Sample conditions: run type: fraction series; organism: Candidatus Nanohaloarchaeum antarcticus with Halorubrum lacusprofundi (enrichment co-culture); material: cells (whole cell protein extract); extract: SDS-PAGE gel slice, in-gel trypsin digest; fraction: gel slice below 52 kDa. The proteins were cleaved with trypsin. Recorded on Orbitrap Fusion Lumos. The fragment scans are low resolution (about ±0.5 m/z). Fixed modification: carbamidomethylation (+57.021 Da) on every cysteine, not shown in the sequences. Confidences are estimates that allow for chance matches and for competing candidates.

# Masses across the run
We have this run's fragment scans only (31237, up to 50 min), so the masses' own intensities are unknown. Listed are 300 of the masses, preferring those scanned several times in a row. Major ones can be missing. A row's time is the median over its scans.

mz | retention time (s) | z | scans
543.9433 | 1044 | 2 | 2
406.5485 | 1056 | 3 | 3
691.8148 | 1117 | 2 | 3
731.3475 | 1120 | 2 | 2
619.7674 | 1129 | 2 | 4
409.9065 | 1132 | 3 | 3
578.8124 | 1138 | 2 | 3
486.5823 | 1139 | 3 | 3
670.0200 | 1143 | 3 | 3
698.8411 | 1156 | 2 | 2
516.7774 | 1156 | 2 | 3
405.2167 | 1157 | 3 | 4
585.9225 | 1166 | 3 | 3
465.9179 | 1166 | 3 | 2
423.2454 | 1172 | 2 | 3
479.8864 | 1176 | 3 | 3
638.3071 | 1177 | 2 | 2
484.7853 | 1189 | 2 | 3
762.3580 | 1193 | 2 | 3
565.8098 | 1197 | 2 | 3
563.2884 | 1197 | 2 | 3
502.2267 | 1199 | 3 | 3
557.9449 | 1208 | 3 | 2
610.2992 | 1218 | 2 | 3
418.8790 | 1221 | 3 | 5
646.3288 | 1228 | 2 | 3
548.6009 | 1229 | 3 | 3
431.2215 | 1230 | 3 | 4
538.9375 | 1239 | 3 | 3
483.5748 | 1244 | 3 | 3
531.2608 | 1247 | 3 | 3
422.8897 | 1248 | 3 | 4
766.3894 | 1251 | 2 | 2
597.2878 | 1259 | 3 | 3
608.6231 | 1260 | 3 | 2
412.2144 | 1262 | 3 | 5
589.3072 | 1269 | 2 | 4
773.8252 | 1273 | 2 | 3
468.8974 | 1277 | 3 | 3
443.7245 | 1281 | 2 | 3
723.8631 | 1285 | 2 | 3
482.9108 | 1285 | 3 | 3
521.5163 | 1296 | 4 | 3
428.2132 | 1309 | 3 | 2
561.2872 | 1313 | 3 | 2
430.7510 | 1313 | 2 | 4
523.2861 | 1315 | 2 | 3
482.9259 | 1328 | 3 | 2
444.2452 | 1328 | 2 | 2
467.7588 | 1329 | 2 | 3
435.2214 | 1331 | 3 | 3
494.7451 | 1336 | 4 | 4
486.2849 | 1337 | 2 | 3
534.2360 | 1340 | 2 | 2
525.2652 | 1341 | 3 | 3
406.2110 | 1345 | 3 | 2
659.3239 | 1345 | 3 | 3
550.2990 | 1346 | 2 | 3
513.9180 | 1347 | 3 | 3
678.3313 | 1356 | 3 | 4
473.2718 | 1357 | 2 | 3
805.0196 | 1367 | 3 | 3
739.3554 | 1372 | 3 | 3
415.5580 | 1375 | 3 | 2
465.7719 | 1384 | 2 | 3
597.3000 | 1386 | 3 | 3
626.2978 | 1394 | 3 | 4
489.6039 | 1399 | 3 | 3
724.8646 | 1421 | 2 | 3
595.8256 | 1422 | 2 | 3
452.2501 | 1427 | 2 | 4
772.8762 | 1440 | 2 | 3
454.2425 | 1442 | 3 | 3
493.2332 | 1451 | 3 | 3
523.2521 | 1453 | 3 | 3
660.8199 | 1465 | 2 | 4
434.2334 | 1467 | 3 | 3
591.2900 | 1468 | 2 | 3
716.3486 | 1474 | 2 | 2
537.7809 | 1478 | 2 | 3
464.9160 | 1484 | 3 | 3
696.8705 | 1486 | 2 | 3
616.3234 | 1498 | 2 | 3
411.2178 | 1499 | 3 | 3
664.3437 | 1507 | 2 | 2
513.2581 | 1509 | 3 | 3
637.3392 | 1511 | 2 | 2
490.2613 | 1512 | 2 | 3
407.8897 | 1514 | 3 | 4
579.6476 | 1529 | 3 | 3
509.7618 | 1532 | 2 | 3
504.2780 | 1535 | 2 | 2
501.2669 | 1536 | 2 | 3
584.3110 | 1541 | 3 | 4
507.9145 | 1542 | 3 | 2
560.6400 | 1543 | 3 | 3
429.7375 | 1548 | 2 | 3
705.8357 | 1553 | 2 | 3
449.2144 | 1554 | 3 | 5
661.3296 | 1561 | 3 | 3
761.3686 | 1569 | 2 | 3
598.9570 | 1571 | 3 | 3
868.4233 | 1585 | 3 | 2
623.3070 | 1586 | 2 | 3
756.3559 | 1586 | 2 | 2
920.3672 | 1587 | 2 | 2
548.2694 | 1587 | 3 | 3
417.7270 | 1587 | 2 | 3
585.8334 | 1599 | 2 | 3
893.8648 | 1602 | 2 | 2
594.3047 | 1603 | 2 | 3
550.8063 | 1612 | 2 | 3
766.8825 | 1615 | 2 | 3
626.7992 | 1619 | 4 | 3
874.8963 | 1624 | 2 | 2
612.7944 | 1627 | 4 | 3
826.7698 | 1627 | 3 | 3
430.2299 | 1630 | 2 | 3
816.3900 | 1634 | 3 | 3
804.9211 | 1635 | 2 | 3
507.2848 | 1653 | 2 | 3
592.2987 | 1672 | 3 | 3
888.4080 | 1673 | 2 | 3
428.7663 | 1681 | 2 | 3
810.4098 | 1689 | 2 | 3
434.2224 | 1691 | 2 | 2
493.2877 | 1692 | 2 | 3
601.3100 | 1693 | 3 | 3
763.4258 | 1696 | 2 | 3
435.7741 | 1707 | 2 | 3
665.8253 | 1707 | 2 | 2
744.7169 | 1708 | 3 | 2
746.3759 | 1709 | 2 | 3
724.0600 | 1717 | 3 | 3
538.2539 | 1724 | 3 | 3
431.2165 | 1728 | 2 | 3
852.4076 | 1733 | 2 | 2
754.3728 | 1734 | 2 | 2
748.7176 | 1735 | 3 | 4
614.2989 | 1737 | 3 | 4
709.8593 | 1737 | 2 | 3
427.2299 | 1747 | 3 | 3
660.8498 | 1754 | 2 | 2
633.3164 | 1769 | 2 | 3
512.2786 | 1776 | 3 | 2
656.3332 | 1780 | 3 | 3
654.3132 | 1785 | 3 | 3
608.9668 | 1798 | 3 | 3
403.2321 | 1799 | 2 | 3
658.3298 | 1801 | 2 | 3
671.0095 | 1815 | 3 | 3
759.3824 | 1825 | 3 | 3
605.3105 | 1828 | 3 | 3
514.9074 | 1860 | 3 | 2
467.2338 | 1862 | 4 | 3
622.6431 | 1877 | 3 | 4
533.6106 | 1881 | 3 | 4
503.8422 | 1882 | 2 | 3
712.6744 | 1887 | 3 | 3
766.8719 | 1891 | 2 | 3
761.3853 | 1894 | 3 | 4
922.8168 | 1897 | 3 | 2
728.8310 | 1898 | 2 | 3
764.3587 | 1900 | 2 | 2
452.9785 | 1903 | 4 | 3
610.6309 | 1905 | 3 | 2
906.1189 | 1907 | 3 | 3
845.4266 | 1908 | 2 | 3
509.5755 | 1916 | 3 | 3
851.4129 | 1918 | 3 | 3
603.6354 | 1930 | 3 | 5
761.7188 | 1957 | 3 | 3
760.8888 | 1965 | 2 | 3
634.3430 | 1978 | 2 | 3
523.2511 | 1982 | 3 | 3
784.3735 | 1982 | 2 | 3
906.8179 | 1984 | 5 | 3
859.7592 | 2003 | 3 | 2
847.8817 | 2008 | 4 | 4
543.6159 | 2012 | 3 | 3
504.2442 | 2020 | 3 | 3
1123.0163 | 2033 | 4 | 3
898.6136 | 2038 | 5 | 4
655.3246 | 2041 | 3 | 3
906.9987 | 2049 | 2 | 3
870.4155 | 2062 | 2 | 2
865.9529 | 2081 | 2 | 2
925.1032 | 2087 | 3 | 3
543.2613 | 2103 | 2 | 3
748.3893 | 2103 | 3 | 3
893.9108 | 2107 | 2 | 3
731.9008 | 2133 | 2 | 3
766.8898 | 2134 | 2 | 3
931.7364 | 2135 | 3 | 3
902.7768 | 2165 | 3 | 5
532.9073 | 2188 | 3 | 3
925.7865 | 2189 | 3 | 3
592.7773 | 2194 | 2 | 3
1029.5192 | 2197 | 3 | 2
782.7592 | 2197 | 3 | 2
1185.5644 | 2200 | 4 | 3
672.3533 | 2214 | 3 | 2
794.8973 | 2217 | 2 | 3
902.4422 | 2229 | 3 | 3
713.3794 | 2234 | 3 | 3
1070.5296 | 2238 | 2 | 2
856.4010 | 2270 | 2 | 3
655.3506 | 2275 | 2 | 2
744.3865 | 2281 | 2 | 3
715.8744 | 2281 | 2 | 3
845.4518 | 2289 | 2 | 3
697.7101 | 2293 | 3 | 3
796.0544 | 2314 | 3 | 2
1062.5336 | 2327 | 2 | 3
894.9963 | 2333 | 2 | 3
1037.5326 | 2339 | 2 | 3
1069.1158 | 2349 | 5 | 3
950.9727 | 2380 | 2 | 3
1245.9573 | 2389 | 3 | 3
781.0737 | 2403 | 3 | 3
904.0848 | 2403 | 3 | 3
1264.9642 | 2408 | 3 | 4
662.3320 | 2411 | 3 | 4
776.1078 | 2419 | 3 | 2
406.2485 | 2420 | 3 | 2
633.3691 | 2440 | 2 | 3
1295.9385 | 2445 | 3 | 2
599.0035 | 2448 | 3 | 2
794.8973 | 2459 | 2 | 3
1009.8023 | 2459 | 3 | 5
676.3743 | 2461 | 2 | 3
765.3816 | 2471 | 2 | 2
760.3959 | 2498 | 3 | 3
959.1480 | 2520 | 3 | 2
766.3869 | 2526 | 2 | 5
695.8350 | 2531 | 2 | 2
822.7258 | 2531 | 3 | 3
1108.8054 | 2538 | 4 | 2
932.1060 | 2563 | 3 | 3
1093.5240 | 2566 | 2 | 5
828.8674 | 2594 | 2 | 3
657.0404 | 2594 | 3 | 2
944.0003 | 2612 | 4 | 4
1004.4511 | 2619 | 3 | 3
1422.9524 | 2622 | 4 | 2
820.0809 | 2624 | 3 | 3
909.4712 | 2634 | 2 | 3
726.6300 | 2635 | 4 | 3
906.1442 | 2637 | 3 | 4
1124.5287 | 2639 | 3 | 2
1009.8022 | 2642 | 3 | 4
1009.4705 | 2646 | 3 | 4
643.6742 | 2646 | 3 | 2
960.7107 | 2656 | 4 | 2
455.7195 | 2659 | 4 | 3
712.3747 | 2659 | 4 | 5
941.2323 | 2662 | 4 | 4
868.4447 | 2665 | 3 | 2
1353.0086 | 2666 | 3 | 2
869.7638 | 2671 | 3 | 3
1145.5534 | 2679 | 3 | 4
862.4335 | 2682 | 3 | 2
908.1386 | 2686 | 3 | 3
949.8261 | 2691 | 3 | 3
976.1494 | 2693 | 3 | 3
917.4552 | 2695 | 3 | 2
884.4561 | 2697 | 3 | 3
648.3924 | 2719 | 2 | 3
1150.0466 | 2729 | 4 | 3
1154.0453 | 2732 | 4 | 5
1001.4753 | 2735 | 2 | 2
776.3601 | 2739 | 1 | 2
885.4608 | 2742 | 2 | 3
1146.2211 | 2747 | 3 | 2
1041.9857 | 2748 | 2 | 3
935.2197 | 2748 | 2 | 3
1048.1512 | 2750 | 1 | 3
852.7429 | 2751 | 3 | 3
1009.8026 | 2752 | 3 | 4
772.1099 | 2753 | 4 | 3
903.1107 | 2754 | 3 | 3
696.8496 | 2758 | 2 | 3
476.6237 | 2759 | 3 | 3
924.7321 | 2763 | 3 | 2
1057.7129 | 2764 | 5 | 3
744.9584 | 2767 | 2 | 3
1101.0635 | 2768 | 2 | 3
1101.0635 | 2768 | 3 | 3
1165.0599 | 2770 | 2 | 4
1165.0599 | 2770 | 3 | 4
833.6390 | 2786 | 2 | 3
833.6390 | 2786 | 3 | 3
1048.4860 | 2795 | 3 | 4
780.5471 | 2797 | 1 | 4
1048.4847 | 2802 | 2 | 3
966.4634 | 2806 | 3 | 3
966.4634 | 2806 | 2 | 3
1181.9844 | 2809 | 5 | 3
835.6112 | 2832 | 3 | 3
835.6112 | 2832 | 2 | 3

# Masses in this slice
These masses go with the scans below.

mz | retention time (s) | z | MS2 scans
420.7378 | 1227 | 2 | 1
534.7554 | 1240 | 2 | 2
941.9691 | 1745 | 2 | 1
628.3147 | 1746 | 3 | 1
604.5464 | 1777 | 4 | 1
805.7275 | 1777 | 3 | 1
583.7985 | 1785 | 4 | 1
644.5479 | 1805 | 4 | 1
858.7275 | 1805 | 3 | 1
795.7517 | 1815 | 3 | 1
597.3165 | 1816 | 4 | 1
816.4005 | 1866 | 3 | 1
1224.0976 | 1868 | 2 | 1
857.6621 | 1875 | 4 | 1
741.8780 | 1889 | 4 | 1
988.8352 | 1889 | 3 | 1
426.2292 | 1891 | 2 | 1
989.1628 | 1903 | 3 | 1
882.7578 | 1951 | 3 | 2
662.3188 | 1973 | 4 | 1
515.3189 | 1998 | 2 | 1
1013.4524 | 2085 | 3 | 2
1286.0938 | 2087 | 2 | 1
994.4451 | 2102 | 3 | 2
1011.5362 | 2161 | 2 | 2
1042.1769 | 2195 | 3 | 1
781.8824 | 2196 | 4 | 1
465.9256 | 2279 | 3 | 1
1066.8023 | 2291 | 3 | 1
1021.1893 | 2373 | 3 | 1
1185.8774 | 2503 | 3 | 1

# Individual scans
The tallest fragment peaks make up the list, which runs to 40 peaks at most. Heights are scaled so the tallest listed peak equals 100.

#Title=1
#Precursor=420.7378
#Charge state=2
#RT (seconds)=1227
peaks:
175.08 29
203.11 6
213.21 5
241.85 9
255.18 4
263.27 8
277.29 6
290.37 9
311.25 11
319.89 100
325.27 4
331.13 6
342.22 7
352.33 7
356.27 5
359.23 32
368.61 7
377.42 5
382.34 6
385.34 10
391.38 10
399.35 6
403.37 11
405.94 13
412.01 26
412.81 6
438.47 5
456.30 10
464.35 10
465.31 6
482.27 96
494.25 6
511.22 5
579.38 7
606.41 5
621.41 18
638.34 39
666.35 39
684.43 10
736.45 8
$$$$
Proposed peptide: SDRPPLR
Posterior probability: 85%
Assignments: y3 385.34; y4 482.27; y4^2 241.85; y5 638.34; y5^2 319.89; y6^2 377.42; b2 203.11; b3 359.23; b4 456.30; b6 666.35; y5-17 621.41; y6-17 736.45; b3-17 342.22; a3 331.13; y1 or a2 175.08; precursor-18^2 412.01

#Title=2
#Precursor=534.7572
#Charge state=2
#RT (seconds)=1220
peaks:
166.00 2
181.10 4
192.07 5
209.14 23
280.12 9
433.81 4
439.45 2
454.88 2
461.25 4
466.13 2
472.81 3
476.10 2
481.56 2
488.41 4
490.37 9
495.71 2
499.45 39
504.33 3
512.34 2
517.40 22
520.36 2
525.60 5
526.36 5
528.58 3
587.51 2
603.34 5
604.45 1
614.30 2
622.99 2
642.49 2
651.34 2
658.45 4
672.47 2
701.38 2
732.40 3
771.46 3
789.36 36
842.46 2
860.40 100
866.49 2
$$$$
Proposed peptide: AHAGEDRELA
Posterior probability: 99%
Assignments: y4 488.41; y5 603.34; y6 732.40; y7 789.36; y8 860.40; y9^2 499.45; b2 209.14; b3 280.12; b5 466.13; y7-18 771.46; b2-17 192.07; a2 181.10; b9^2 or y9-18^2 490.37; y5 13C 604.45

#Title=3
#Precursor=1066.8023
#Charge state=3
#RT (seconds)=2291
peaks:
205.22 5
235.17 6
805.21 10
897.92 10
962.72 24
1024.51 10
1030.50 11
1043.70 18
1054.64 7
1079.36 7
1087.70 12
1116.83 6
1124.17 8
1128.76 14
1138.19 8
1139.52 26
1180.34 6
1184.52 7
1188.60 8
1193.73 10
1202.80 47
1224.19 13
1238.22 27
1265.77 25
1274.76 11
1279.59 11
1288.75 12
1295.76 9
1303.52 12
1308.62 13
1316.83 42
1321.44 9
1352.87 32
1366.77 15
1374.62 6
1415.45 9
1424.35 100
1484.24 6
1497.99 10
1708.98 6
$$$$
Proposed peptide: SNDASYDRDDARELWEYSTEATGVDFSV
Posterior probability: 99%
Assignments: y2 205.22; y18^2 1030.50; b9 1024.51; b10 1139.52; b14^2 805.21; b15^2 897.92; b16^2 962.72; b18^2 1087.70; b19^2 1138.19; b20^2 1202.80; b21^2 1238.22; b22^2 1288.75; b23^2 1316.83; b25^2 1424.35; b26^2 1497.99; b20-18^2 1193.73; b22-18^2 1279.59; b25-18^2 1415.45; b12 or b24^2 1366.77

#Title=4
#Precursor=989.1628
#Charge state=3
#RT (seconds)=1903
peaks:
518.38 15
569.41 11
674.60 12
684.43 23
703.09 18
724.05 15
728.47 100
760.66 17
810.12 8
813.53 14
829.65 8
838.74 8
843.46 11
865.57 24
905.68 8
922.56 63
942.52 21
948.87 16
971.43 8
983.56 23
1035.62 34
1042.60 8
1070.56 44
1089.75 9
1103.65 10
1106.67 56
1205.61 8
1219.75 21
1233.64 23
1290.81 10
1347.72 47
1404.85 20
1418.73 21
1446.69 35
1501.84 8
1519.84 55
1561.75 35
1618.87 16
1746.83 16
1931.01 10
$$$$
Proposed peptide: RELGIDEEQYNVN(deam)GGAIAIGHPLGASGAR
Posterior probability: 98%
Assignments: y6 518.38; y8 728.47; y9 865.57; y10 922.56; y11 1035.62; y12 1106.67; y13 1219.75; y14 1290.81; y16 1404.85; y16^2 703.09; y17 1519.84; y17^2 760.66; y20^2 948.87; b5 569.41; b6 684.43; b7 813.53; b8 942.52; b9 1070.56; b10 1233.64; b12 1446.69; b12^2 724.05; b13 1561.75; b15^2 838.74; b16 1746.83; b18 1931.01; y17-18 1501.84; b15-18^2 829.65; a10 1205.61; a12 1418.73; y15^2 or b11^2 674.60; y18^2 or b14^2 810.12; b11 or y15 1347.72; y18 or b14 1618.87; precursor-18^3 983.56

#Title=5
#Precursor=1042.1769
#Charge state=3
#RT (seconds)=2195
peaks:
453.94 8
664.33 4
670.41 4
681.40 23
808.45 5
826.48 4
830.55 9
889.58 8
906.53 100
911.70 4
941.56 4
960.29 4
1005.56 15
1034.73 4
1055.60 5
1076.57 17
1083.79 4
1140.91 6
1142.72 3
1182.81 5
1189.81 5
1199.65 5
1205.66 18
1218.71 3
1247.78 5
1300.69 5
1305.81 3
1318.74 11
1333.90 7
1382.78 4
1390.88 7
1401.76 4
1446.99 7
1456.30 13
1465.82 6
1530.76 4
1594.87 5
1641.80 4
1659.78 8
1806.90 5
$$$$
Proposed peptide: EKLADLGVDEETTEEFLEAVPQPGHSQR
Posterior probability: 98%
Assignments: y6 681.40; y8 906.53; y8^2 453.94; y9 1005.56; y10 1076.57; y11 1205.66; y12 1318.74; y13 1465.82; y14 1594.87; b6 670.41; b8 826.48; b9 941.56; b13 1401.76; b14 1530.76; b15 1659.78; b15^2 830.55; b16 1806.90; y6-17 664.33; b8-18 808.45; b15-18 1641.80

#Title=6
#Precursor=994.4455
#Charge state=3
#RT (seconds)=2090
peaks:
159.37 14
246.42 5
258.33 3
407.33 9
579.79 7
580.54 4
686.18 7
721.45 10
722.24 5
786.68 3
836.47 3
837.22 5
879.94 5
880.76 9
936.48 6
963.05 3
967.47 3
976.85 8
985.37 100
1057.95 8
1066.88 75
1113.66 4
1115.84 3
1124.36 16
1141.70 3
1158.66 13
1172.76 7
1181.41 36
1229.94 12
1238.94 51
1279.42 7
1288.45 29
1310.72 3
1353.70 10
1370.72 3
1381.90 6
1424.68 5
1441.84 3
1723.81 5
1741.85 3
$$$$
Proposed peptide: GYWVDNDYPLSTEAPDFTSREYEAR
Posterior probability: 99%
Assignments: y2 246.42; y9 1158.66; y9^2 579.79; y11 1370.72; y11^2 686.18; y12 1441.84; y12^2 721.45; y14^2 836.47; y15^2 879.94; y16^2 936.48; y17^2 985.37; y18^2 1066.88; y19^2 1124.36; y20^2 1181.41; y21^2 1238.94; y22^2 1288.45; b3 407.33; b11 1310.72; y9-17 1141.70; y11-17 1353.70; y12-17 1424.68; y15-17 1741.85; y21-18^2 1229.94; y22-18^2 1279.42; y17-17^2 or b17-18^2 976.85; immonium W 159.37

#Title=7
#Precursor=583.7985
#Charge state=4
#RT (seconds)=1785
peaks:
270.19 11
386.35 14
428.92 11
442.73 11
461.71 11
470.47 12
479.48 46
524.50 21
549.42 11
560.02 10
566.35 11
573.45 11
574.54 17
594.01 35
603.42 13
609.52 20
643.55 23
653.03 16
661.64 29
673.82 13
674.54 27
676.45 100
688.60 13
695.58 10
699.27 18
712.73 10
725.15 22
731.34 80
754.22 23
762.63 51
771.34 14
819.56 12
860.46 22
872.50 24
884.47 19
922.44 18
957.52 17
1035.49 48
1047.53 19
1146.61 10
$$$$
Proposed peptide: KQHFDDIYVAENPVPFKER
Posterior probability: 99%
Assignments: y5 676.45; y7 872.50; y10^2 594.01; y11^2 643.55; y12^2 725.15; b6 771.34; b6^2 386.35; b7 884.47; b7^2 442.73; b8 1047.53; b8^2 524.50; b9 1146.61; b10^2 609.52; b11^2 673.82; b12^2 731.34; y9-18^2 549.42

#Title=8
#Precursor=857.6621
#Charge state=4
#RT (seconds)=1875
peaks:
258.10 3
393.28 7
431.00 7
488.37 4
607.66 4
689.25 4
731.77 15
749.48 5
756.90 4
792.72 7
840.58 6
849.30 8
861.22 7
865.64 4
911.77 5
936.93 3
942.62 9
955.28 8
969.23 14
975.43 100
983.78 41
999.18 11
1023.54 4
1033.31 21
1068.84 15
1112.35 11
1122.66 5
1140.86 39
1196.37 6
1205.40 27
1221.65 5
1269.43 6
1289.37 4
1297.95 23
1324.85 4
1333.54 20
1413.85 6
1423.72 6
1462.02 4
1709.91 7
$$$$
Proposed peptide: IGTYAPCAGQEGSAVGSTHALADRDLISYQYR
Posterior probability: 99%
Assignments: y7 942.62; y9^2 607.66; y12^2 756.90; y13^2 792.72; y15^2 911.77; y16^2 955.28; y17^2 983.78; y18^2 1033.31; y18^3 689.25; y19^2 1068.84; y20^2 1112.35; y21^2 1140.86; y23^2 1269.43; y24^2 1297.95; y24^3 865.64; y25^2 1333.54; y27^2 1462.02; b15^2 731.77; b5-18 488.37; y27-18^3 or y27-17^3 969.23; b12 or y22^2 1205.40

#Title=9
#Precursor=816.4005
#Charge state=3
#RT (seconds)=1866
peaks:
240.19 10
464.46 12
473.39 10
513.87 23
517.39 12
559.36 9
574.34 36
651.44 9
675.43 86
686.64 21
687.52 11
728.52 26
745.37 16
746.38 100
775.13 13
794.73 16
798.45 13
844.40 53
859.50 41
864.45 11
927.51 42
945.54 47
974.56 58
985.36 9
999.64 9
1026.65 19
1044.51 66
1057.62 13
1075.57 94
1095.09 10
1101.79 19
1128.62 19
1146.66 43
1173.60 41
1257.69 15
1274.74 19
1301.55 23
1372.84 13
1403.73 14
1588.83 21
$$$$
Proposed peptide: KAEETGEVTVEQATDIATGVENR
Posterior probability: 99%
Assignments: y4 517.39; y5 574.34; y6 675.43; y7 746.38; y8 859.50; y9 974.56; y10 1075.57; y11 1146.66; y12 1274.74; y13 1403.73; b5 559.36; b7 745.37; b8 844.40; b9 945.54; b9^2 473.39; b10 1044.51; b11 1173.60; b12 1301.55; b12^2 651.44; b13 1372.84; b13^2 686.64; b15 1588.83; b15^2 794.73; y10-18 1057.62; y12-17 1257.69; b9-18 927.51; b9-18^2 464.46; b10-18 1026.65

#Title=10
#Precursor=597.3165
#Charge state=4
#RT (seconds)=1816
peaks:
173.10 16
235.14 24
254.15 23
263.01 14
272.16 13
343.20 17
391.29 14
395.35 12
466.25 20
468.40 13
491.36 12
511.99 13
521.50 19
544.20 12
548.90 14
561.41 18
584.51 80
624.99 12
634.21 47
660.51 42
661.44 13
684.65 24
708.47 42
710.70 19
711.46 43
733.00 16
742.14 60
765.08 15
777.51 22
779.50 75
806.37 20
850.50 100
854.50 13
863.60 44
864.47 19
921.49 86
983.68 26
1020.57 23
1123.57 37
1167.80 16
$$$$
Proposed peptide: LYNIGVDGADTVAINTDKQHLK selected as M+1
Posterior probability: 99%
Assignments: y8 983.68; y9^2 548.90; y10 1167.80; y10^2 584.51; y11^2 634.21; y12^2 684.65; y13^2 742.14; y14^2 777.51; y15^2 806.37; y16^2 863.60; b3 391.29; b5 561.41; b6 660.51; y11-18^2 624.99; y13-18^2 733.00; y16-18^2 854.50; b6 13C 661.44

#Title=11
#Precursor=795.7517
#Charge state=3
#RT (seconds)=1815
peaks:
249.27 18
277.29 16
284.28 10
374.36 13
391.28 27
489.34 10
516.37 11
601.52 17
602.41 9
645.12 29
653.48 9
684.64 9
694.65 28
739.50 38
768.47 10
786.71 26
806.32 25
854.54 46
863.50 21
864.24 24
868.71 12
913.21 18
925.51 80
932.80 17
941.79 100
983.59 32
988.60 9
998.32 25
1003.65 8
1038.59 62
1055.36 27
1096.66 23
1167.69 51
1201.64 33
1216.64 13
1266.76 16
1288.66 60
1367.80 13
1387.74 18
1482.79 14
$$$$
Proposed peptide: LYNIGVDGADTVAINTDKQHLK
Posterior probability: 99%
Assignments: y5 653.48; y6 768.47; y8 983.59; y9 1096.66; y10 1167.69; y11 1266.76; y12 1367.80; y12^2 684.64; y13 1482.79; y15^2 806.32; y16^2 863.50; y17^2 913.21; y18^2 941.79; y19^2 998.32; y20^2 1055.36; b2 277.29; b3 391.28; y16-18^2 854.54; a2 249.27

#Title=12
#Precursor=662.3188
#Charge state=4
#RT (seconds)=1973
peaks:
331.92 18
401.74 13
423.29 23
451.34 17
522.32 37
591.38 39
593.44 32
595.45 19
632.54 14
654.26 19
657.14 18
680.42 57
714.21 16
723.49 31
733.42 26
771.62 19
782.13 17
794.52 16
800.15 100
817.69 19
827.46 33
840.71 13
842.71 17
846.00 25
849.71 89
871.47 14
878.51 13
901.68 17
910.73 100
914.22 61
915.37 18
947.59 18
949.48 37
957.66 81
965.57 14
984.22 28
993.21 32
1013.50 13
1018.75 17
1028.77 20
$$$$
Proposed peptide: HGIDPAAASEVGDRVSAGEFSAAFER
Posterior probability: 99%
Assignments: y3 451.34; y4 522.32; y5 593.44; y6 680.42; y7 827.46; y9 1013.50; y13^2 714.21; y14^2 771.62; y15^2 800.15; y16^2 849.71; y17^2 914.22; y18^2 957.66; y19^2 993.21; y20^2 1028.77; b4 423.29; b6 591.38; b7^2 331.92; b8 733.42; b10 949.48; b16^2 782.13; b17^2 817.69; b18^2 846.00; b19^2 910.73; b19-18^2 901.68; b21-18^2 1018.75; b20^2 or y19-18^2 984.22

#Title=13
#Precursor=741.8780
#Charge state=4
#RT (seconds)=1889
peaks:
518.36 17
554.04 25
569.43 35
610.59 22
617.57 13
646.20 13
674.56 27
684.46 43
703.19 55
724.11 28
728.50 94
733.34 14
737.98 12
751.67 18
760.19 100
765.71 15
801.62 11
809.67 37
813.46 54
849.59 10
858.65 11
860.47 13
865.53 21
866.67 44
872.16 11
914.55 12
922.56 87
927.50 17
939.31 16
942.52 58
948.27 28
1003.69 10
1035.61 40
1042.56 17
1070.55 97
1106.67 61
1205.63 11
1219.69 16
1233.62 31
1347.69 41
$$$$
Compared with scan 4, the neutral mass is about 0.98 Da lighter. Recurring here: that scan's y8, y9, y10, y11, y12, y13, y16^2 and y17^2.
Proposed peptide: RELGIDEEQYNVNGGAIAIGHPLGASGAR
Posterior probability: 99%
Assignments: y6 518.36; y8 728.50; y9 865.53; y10 922.56; y11 1035.61; y12 1106.67; y12^2 554.04; y13 1219.69; y13^2 610.59; y14^2 646.20; y16^2 703.19; y17^2 760.19; y19^2 866.67; y20^2 948.27; b5 569.43; b6 684.46; b7 813.46; b8 942.52; b9 1070.55; b10 1233.62; b10^2 617.57; b11 1347.69; b12^2 724.11; a8 914.55; a9 1042.56; a10 1205.63; y15^2 or b11^2 674.56; y18^2 or b14^2 809.67

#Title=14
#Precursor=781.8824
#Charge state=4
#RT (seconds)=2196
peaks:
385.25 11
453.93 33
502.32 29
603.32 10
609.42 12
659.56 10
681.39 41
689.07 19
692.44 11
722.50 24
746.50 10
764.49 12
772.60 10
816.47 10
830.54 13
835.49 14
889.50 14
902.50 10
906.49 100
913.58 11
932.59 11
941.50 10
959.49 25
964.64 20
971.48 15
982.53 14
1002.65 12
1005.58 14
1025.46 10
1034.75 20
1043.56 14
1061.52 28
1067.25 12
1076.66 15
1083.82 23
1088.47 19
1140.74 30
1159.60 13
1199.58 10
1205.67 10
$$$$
Same neutral mass as scan 5, in a different charge state and at about the same time. Shared peaks include scan 5's b9, b15^2, y6, y8, y8^2, y9, y10 and y11.
Proposed peptide: EKLADLGVDEETTEEFLEAVPQPGHSQR
Posterior probability: 90%
Assignments: y6 681.39; y8 906.49; y8^2 453.93; y9 1005.58; y10 1076.66; y11 1205.67; b9 941.50; b15^2 830.54; b18^2 1025.46; b11 or y21^2 1199.58

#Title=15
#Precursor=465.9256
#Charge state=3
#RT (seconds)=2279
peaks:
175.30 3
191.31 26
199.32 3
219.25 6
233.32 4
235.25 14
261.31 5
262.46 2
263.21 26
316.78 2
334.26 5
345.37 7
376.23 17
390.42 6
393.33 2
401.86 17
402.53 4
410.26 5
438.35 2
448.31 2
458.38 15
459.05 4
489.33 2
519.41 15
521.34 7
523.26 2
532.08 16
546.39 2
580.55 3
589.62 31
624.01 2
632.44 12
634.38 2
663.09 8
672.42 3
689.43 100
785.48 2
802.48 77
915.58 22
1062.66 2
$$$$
Proposed peptide: AFDFLLGLESKR
Posterior probability: 99%
Assignments: y1 175.30; y3 390.42; y4 519.41; y5 632.44; y6 689.43; y7 802.48; y7^2 401.86; y8 915.58; y8^2 458.38; y9 1062.66; y9^2 532.08; y10^2 589.62; y11^2 663.09; b2 219.25; b3 334.26; y6-17 672.42; y7-17 785.48; y10-18^2 580.55; a2 191.31

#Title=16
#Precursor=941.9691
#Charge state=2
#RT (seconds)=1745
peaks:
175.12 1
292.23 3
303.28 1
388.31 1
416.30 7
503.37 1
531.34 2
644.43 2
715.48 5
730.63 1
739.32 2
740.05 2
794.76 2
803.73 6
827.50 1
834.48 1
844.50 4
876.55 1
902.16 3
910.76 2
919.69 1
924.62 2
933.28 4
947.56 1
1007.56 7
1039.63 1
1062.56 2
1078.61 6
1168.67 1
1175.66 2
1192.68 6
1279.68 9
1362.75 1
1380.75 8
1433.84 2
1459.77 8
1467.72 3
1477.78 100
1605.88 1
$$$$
Proposed peptide: GGYKPTSNAYEALDIQR
Posterior probability: 99%
Assignments: y1 175.12; y2 303.28; y3 416.30; y4 531.34; y5 644.43; y6 715.48; y7 844.50; y8 1007.56; y9 1078.61; y10 1192.68; y11 1279.68; y12 1380.75; y13 1477.78; y14^2 803.73; b9 876.55; b10 1039.63; b11 1168.67; b14 1467.72; y7-17 827.50; y12-18 1362.75; y13-18 1459.77

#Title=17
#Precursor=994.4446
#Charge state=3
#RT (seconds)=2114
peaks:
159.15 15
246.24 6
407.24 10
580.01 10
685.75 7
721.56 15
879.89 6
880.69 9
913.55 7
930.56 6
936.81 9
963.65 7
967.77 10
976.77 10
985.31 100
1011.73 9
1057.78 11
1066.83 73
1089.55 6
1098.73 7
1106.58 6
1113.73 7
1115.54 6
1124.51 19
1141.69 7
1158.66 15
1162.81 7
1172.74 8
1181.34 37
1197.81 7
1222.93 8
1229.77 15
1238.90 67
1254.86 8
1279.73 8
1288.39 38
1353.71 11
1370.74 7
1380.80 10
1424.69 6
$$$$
The same precursor as scan 6 and at about the same time. Recurring here: that scan's y15^2, y16^2, y17^2, y18^2, y19^2, y20^2, y21^2 and y22^2.
Proposed peptide: GYWVDNDYPLSTEAPDFTSREYEAR
Posterior probability: 99%
Assignments: y2 246.24; y8 1011.73; y9 1158.66; y9^2 580.01; y11 1370.74; y12^2 721.56; y15^2 879.89; y16^2 936.81; y17^2 985.31; y18^2 1066.83; y19^2 1124.51; y20^2 1181.34; y21^2 1238.90; y22^2 1288.39; b3 407.24; b21^2 1222.93; y9-17 1141.69; y11-17 1353.71; y12-17 1424.69; y18-18^2 1057.78; y21-18^2 1229.77; immonium W 159.15

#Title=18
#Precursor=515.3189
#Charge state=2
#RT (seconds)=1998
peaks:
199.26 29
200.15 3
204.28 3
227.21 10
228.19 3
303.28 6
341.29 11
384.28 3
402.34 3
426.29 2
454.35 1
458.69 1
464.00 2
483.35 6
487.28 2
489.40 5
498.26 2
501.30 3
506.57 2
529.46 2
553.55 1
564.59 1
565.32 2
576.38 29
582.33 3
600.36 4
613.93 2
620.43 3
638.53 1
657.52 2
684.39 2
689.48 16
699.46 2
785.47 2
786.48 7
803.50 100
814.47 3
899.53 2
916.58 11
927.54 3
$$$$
Proposed peptide: LINISSVVGK
Posterior probability: 99%
Assignments: y2 204.28; y3 303.28; y4 402.34; y5 489.40; y6 576.38; y7 689.48; y8 803.50; y9 916.58; b2 227.21; b3 341.29; b4 454.35; y4-18 384.28; y8-18 785.47; y8-17 786.48; y9-17 899.53; a2 199.26; a4 426.29; a6 600.36

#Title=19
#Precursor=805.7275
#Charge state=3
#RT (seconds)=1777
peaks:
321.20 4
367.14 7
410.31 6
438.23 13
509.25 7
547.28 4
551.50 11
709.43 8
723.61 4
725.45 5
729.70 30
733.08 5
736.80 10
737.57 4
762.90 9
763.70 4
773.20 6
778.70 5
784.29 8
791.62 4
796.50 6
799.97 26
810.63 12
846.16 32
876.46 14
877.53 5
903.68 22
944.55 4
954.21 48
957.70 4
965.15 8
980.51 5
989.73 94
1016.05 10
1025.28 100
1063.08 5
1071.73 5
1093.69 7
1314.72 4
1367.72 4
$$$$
Proposed peptide: AGTHAATDAFGAAGDVIRGESTPSR
Posterior probability: 99%
Assignments: y5 547.28; y10^2 551.50; y15^2 736.80; y16^2 810.63; y17^2 846.16; y18^2 903.68; y19^2 954.21; y20^2 989.73; y21^2 1025.28; y22^2 1093.69; y22^3 729.70; b4 367.14; b5 438.23; b6 509.25; b8 725.45; b9 796.50; b12 1071.73; b15 1314.72; y20-18^2 980.51; y21-18^2 1016.05; a5 410.31; precursor-18^3 799.97

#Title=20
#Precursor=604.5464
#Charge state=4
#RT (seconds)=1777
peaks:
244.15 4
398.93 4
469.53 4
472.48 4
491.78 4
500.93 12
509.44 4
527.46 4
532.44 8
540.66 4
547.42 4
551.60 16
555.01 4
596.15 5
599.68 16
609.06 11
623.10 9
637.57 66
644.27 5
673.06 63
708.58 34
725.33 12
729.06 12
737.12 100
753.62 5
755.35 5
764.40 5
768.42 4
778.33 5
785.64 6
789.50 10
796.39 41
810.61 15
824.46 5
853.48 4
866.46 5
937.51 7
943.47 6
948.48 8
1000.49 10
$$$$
The same neutral mass as scan 19, at another charge and at about the same time. Shared peaks include scan 19's b6, b8, b9, y5, y10^2, y15^2 and y16^2.
Proposed peptide: AGTHAATDAFGAAGDVIRGESTPSR
Posterior probability: 90%
Assignments: y5 547.42; y10^2 551.60; y11^2 609.06; y12^2 637.57; y13^2 673.06; y14^2 708.58; y15^2 737.12; y16^2 810.61; b6 509.44; b8 725.33; b9 796.39; b9^2 398.93; b10 943.47; b11 1000.49; b11^2 500.93; y2-18 244.15; b9-18 778.33; a9 768.42

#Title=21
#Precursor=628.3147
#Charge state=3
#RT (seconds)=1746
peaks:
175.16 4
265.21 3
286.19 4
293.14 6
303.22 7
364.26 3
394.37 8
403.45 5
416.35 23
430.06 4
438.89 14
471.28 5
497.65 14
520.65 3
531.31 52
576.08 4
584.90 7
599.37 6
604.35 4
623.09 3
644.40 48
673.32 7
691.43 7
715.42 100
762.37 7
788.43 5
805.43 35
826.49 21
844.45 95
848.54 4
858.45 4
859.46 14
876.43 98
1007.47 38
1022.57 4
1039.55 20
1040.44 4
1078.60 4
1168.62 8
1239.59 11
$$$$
Same neutral mass as scan 16, in a different charge state and at about the same time. The peaks in common include that scan's y2, y3, y4, y5, y6, y7, y8 and y9.
Proposed peptide: GGYKPTSNAYEALDIQR
Posterior probability: 99%
Assignments: y1 175.16; y2 303.22; y3 416.35; y4 531.31; y5 644.40; y6 715.42; y7 844.45; y8 1007.47; y9 1078.60; b6 604.35; b7 691.43; b8 805.43; b8^2 403.45; b9 876.43; b9^2 438.89; b10 1039.55; b11 1168.62; b11^2 584.90; b12 1239.59; y2-17 286.19; y7-18 826.49; b7-18 673.32; b8-17 788.43; b8-18^2 394.37; b9-18 858.45; b9-17 859.46; b10-17 1022.57; b10 13C 1040.44

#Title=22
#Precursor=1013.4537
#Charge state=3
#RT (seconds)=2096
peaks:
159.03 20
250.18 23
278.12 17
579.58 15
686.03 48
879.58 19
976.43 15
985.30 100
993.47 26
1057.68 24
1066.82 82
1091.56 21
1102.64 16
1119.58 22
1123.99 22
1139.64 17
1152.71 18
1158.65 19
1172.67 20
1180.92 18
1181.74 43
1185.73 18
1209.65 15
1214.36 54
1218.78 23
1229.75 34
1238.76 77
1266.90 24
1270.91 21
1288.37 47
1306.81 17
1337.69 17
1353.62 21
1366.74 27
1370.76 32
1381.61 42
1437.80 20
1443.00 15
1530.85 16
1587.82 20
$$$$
Proposed peptide: unassigned

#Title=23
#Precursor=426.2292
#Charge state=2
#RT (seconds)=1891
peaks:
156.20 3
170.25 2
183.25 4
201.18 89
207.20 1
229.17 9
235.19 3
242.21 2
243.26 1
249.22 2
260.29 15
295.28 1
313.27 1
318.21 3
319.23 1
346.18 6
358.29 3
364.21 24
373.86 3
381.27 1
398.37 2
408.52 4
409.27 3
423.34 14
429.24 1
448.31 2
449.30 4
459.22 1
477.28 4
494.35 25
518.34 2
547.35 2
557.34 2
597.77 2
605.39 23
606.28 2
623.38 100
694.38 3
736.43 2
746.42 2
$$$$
Proposed peptide: DIEAYLK
Posterior probability: 99%
Assignments: y2 260.29; y3 423.34; y4 494.35; y5 623.38; b2 229.17; b3 358.29; b4 429.24; y2-18 242.21; y4-17 477.28; y5-18 605.39; a2 201.18; y5-18 13C 606.28

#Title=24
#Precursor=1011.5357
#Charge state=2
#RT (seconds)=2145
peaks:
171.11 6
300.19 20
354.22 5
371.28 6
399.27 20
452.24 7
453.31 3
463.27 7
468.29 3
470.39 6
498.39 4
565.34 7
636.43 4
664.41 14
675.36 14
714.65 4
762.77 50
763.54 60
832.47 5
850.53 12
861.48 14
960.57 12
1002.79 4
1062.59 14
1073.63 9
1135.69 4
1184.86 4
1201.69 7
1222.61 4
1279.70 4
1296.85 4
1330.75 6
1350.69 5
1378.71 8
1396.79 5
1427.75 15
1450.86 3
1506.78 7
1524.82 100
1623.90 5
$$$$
Proposed peptide: GLEVVPPEQLVVSPDCGVK
Posterior probability: 99%
Assignments: y4 463.27; y6 675.36; y8 861.48; y9 960.57; y10 1073.63; y11 1201.69; y13 1427.75; y13^2 714.65; y14 1524.82; y14^2 762.77; y15 1623.90; b2 171.11; b3 300.19; b4 399.27; b5 498.39; b10 1062.59; y14-18 1506.78; a4 371.28; a5 470.39; a7 664.41; precursor-18^2 1002.79

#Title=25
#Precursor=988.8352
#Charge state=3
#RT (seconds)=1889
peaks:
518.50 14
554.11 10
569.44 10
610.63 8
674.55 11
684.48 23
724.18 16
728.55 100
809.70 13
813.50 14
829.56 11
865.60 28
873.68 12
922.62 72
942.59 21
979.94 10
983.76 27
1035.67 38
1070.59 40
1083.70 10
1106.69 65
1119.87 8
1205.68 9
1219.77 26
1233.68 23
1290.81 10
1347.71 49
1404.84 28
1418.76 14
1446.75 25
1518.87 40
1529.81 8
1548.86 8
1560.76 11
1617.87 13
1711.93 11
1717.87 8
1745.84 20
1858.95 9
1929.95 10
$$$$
Same neutral mass as scan 13, in a different charge state and at about the same time. Recurring here: that scan's y8, y9, y10, y11, y12, y12^2, y13 and y13^2.
Proposed peptide: RELGIDEEQYNVNGGAIAIGHPLGASGAR
Posterior probability: 99%
Assignments: y8 728.55; y9 865.60; y10 922.62; y11 1035.67; y12 1106.69; y12^2 554.11; y13 1219.77; y13^2 610.63; y14 1290.81; y17 1518.87; b5 569.44; b6 684.48; b7 813.50; b8 942.59; b9 1070.59; b10 1233.68; b11 1347.71; b12 1446.75; b12^2 724.18; b13 1560.76; b16 1745.84; b16^2 873.68; b17 1858.95; b18 1929.95; a10 1205.68; a12 1418.76; y6 or y11^2 518.50; y15^2 or b11^2 674.55; y18^2 or b14^2 809.70; y16 or y28^2 1404.84; b14 or y18 1617.87

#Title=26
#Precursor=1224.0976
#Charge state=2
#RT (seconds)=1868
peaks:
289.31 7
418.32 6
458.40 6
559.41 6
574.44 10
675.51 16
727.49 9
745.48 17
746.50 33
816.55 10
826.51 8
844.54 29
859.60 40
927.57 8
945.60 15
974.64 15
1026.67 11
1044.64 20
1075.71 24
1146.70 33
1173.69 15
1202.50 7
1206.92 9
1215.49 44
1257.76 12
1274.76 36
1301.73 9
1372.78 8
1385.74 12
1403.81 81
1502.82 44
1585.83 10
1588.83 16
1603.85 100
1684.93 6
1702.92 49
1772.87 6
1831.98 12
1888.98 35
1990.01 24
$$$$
The same neutral mass as scan 9, at another charge and at about the same time. Shared peaks include scan 9's y6, y7, y8, y9, y10, y11, y12 and y13.
Proposed peptide: KAEETGEVTVEQATDIATGVENR
Posterior probability: 99%
Assignments: y2 289.31; y3 418.32; y5 574.44; y6 675.51; y7 746.50; y8 859.60; y9 974.64; y10 1075.71; y11 1146.70; y12 1274.76; y13 1403.81; y14 1502.82; y15 1603.85; y16 1702.92; y17 1831.98; y18 1888.98; y19 1990.01; b4 458.40; b5 559.41; b7 745.48; b8 844.54; b9 945.60; b10 1044.64; b11 1173.69; b12 1301.73; b13 1372.78; b15 1588.83; b17 1772.87; y12-17 1257.76; y13-18 1385.74; y15-18 1585.83; b7-18 727.49; b8-18 826.51; b9-18 927.57; b10-18 1026.67; a8 816.55; precursor-18^2 1215.49

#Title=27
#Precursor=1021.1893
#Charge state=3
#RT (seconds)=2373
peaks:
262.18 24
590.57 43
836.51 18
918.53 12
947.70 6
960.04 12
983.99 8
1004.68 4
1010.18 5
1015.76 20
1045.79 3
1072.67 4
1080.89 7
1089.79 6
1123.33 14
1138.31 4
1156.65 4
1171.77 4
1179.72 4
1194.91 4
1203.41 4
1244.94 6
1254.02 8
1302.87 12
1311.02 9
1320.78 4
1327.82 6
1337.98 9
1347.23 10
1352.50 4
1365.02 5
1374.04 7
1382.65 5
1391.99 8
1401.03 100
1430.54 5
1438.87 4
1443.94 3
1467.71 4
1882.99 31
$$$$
Proposed peptide: LANAADTNIAVSELVREDIRELYGADSR
Posterior probability: 90%
Assignments: y2 262.18; y10 1179.72; y10^2 590.57; y17^2 1004.68; y19^2 1089.79; y21^2 1203.41; y22^2 1254.02; y22^3 836.51; y23^2 1311.02; y25^2 1382.65; y26^3 960.04; y27^3 983.99; b18 1882.99; b26^2 1401.03; b12-18 1123.33; b26-18^2 1391.99; y24-18^2 or y24-17^2 1337.98

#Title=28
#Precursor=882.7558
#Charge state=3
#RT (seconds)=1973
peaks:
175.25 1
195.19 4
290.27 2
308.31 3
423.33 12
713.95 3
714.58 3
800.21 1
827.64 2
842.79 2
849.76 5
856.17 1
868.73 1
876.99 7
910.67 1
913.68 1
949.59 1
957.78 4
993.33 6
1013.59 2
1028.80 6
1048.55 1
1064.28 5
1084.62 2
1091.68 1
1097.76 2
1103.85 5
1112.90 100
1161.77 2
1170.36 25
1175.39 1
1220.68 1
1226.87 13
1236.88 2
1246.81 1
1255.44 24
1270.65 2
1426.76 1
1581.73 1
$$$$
Same neutral mass as scan 12, in a different charge state and at about the same time. Recurring here: that scan's b4, y9, y13^2, y16^2, y18^2, y19^2 and y20^2.
Proposed peptide: HGIDPAAASEVGDRVSAGEFSAAFER
Posterior probability: 99%
Assignments: y1 175.25; y9 1013.59; y10 1084.62; y13^2 713.95; y16^2 849.76; y18^2 957.78; y19^2 993.33; y20^2 1028.80; y21^2 1064.28; y22^2 1112.90; y23^2 1170.36; y24^2 1226.87; y25^2 1255.44; b2 195.19; b3 308.31; b4 423.33; b13 1220.68; y22-18^2 1103.85; precursor-18^3 876.99

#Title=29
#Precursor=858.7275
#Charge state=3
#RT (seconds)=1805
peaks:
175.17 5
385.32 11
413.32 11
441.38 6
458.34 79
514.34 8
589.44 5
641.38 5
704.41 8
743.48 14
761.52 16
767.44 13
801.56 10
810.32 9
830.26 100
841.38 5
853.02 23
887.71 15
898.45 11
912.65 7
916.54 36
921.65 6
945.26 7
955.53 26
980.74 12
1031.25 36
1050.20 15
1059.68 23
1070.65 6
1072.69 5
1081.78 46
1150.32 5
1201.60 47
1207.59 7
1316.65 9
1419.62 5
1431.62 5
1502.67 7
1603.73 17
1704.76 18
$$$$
Proposed peptide: FGAHTTADDPTAYRDPDAVDPWR
Posterior probability: 99%
Assignments: y1 175.17; y3 458.34; y6 743.48; y8 955.53; y9 1070.65; y14^2 830.26; y15^2 887.71; y16^2 945.26; y17^2 980.74; y18^2 1031.25; y19^2 1081.78; y20^2 1150.32; y20^3 767.44; b4 413.32; b5 514.34; b15^2 810.32; y3-17 441.38; y7-17 841.38; y19-18^2 1072.69; b9-18 898.45; b20-18^2 1050.20; a4 385.32; b15-18^2 or b8 801.56; b17^2 or b9 916.54; precursor-18^3 853.02

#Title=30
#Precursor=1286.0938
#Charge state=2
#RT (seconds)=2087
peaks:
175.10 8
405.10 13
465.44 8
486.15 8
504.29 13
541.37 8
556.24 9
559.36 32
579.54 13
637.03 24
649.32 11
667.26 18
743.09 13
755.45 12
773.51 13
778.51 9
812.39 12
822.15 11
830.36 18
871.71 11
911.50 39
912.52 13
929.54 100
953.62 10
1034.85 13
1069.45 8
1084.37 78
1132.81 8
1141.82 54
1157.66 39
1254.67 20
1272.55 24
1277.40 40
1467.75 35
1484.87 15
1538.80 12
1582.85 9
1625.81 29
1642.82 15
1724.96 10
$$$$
Proposed peptide: SSDDVYYVSAPDDLDGVVDRVER
Posterior probability: 99%
Assignments: y4 559.36; y6 773.51; y8 929.54; y10 1157.66; y11 1272.55; y11^2 637.03; y13 1484.87; y13^2 743.09; y14^2 778.51; y15 1642.82; y15^2 822.15; y16^2 871.71; y18^2 1034.85; y19^2 1084.37; y20^2 1141.82; b4 405.10; b5 504.29; b6 667.26; b7 830.36; y4-18 541.37; y6-18 755.45; y11-18 1254.67; y13-17 1467.75; y14-17 1538.80; y15-17 1625.81; y16-17 1724.96; y20-18^2 1132.81; b5-18 486.15; b6-18 649.32; b7-18 812.39; b10-18 1069.45; b8-18 or y8-18 911.50; precursor-18^2 1277.40

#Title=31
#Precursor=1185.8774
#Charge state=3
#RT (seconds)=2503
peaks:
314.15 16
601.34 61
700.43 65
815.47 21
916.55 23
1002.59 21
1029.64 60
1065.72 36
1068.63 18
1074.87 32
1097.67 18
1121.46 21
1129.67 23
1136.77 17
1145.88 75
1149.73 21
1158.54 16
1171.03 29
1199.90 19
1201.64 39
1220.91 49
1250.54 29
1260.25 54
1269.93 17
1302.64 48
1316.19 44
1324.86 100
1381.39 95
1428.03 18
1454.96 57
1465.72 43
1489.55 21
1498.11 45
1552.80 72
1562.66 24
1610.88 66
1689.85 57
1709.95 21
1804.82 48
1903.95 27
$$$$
Proposed peptide: GNYPESFIEEVCGAVVDHSYTGDLTDVPLESR
Posterior probability: 99%
Assignments: y5 601.34; y6 700.43; y7 815.47; y8 916.55; y9 1029.64; y11 1201.64; y12 1302.64; y13 1465.72; y14 1552.80; y15 1689.85; y16 1804.82; y17 1903.95; y21^2 1145.88; y23^2 1260.25; y24^2 1324.86; y25^2 1381.39; y26^2 1454.96; y27^2 1498.11; y28^2 1562.66; y29^3 1074.87; y29-18^3 1068.63; y27-18^2 or y27-17^2 1489.55

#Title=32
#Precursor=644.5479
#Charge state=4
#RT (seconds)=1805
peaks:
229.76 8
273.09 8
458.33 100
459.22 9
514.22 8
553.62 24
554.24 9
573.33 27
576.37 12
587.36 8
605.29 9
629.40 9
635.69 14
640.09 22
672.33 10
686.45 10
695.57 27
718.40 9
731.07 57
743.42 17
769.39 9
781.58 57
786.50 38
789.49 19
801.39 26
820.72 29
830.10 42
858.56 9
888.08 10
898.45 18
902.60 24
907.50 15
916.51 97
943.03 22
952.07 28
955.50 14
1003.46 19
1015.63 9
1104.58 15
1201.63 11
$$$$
Proposed peptide: FGAHTTADDPTAYRDPDAVDPWR selected as M+1
Posterior probability: 99%
Assignments: y3 458.33; y3^2 229.76; y4 573.33; y5 672.33; y6 743.42; y7 858.56; y8 955.50; y11^2 695.57; y12^2 731.07; y13^2 781.58; y14^2 830.10; y14^3 553.62; b5 514.22; b8 801.39; b18^2 952.07; b9-18 898.45; b17-18^2 907.50; b18-18^2 943.03; a6 587.36; b7 or y11-18^2 686.45; b17^2 or b9 916.51; precursor-18^4 640.09; y3 13C 459.22

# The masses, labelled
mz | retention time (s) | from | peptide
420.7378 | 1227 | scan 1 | SDRPPLR
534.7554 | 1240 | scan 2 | AHAGEDRELA
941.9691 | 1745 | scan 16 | GGYKPTSNAYEALDIQR
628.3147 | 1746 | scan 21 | GGYKPTSNAYEALDIQR
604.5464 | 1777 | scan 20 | AGTHAATDAFGAAGDVIRGESTPSR
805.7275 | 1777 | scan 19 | AGTHAATDAFGAAGDVIRGESTPSR
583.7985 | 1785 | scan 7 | KQHFDDIYVAENPVPFKER
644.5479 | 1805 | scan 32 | FGAHTTADDPTAYRDPDAVDPWR selected as M+1
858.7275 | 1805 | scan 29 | FGAHTTADDPTAYRDPDAVDPWR
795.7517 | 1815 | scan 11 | LYNIGVDGADTVAINTDKQHLK
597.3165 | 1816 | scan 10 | LYNIGVDGADTVAINTDKQHLK selected as M+1
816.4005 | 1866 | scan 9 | KAEETGEVTVEQATDIATGVENR
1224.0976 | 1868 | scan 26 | KAEETGEVTVEQATDIATGVENR
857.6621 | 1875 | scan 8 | IGTYAPCAGQEGSAVGSTHALADRDLISYQYR
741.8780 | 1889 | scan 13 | RELGIDEEQYNVNGGAIAIGHPLGASGAR
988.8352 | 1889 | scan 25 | RELGIDEEQYNVNGGAIAIGHPLGASGAR
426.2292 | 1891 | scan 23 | DIEAYLK
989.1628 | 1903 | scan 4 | RELGIDEEQYNVN(deam)GGAIAIGHPLGASGAR
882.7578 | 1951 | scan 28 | HGIDPAAASEVGDRVSAGEFSAAFER
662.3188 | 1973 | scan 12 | HGIDPAAASEVGDRVSAGEFSAAFER
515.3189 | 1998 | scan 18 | LINISSVVGK
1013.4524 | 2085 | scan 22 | unassigned
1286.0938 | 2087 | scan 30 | SSDDVYYVSAPDDLDGVVDRVER
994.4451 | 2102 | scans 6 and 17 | GYWVDNDYPLSTEAPDFTSREYEAR
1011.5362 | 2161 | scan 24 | GLEVVPPEQLVVSPDCGVK
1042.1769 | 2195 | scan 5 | EKLADLGVDEETTEEFLEAVPQPGHSQR
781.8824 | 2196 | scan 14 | EKLADLGVDEETTEEFLEAVPQPGHSQR
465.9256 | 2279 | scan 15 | AFDFLLGLESKR
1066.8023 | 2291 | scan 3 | SNDASYDRDDARELWEYSTEATGVDFSV
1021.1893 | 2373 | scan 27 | LANAADTNIAVSELVREDIRELYGADSR
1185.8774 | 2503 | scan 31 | GNYPESFIEEVCGAVVDHSYTGDLTDVPLESR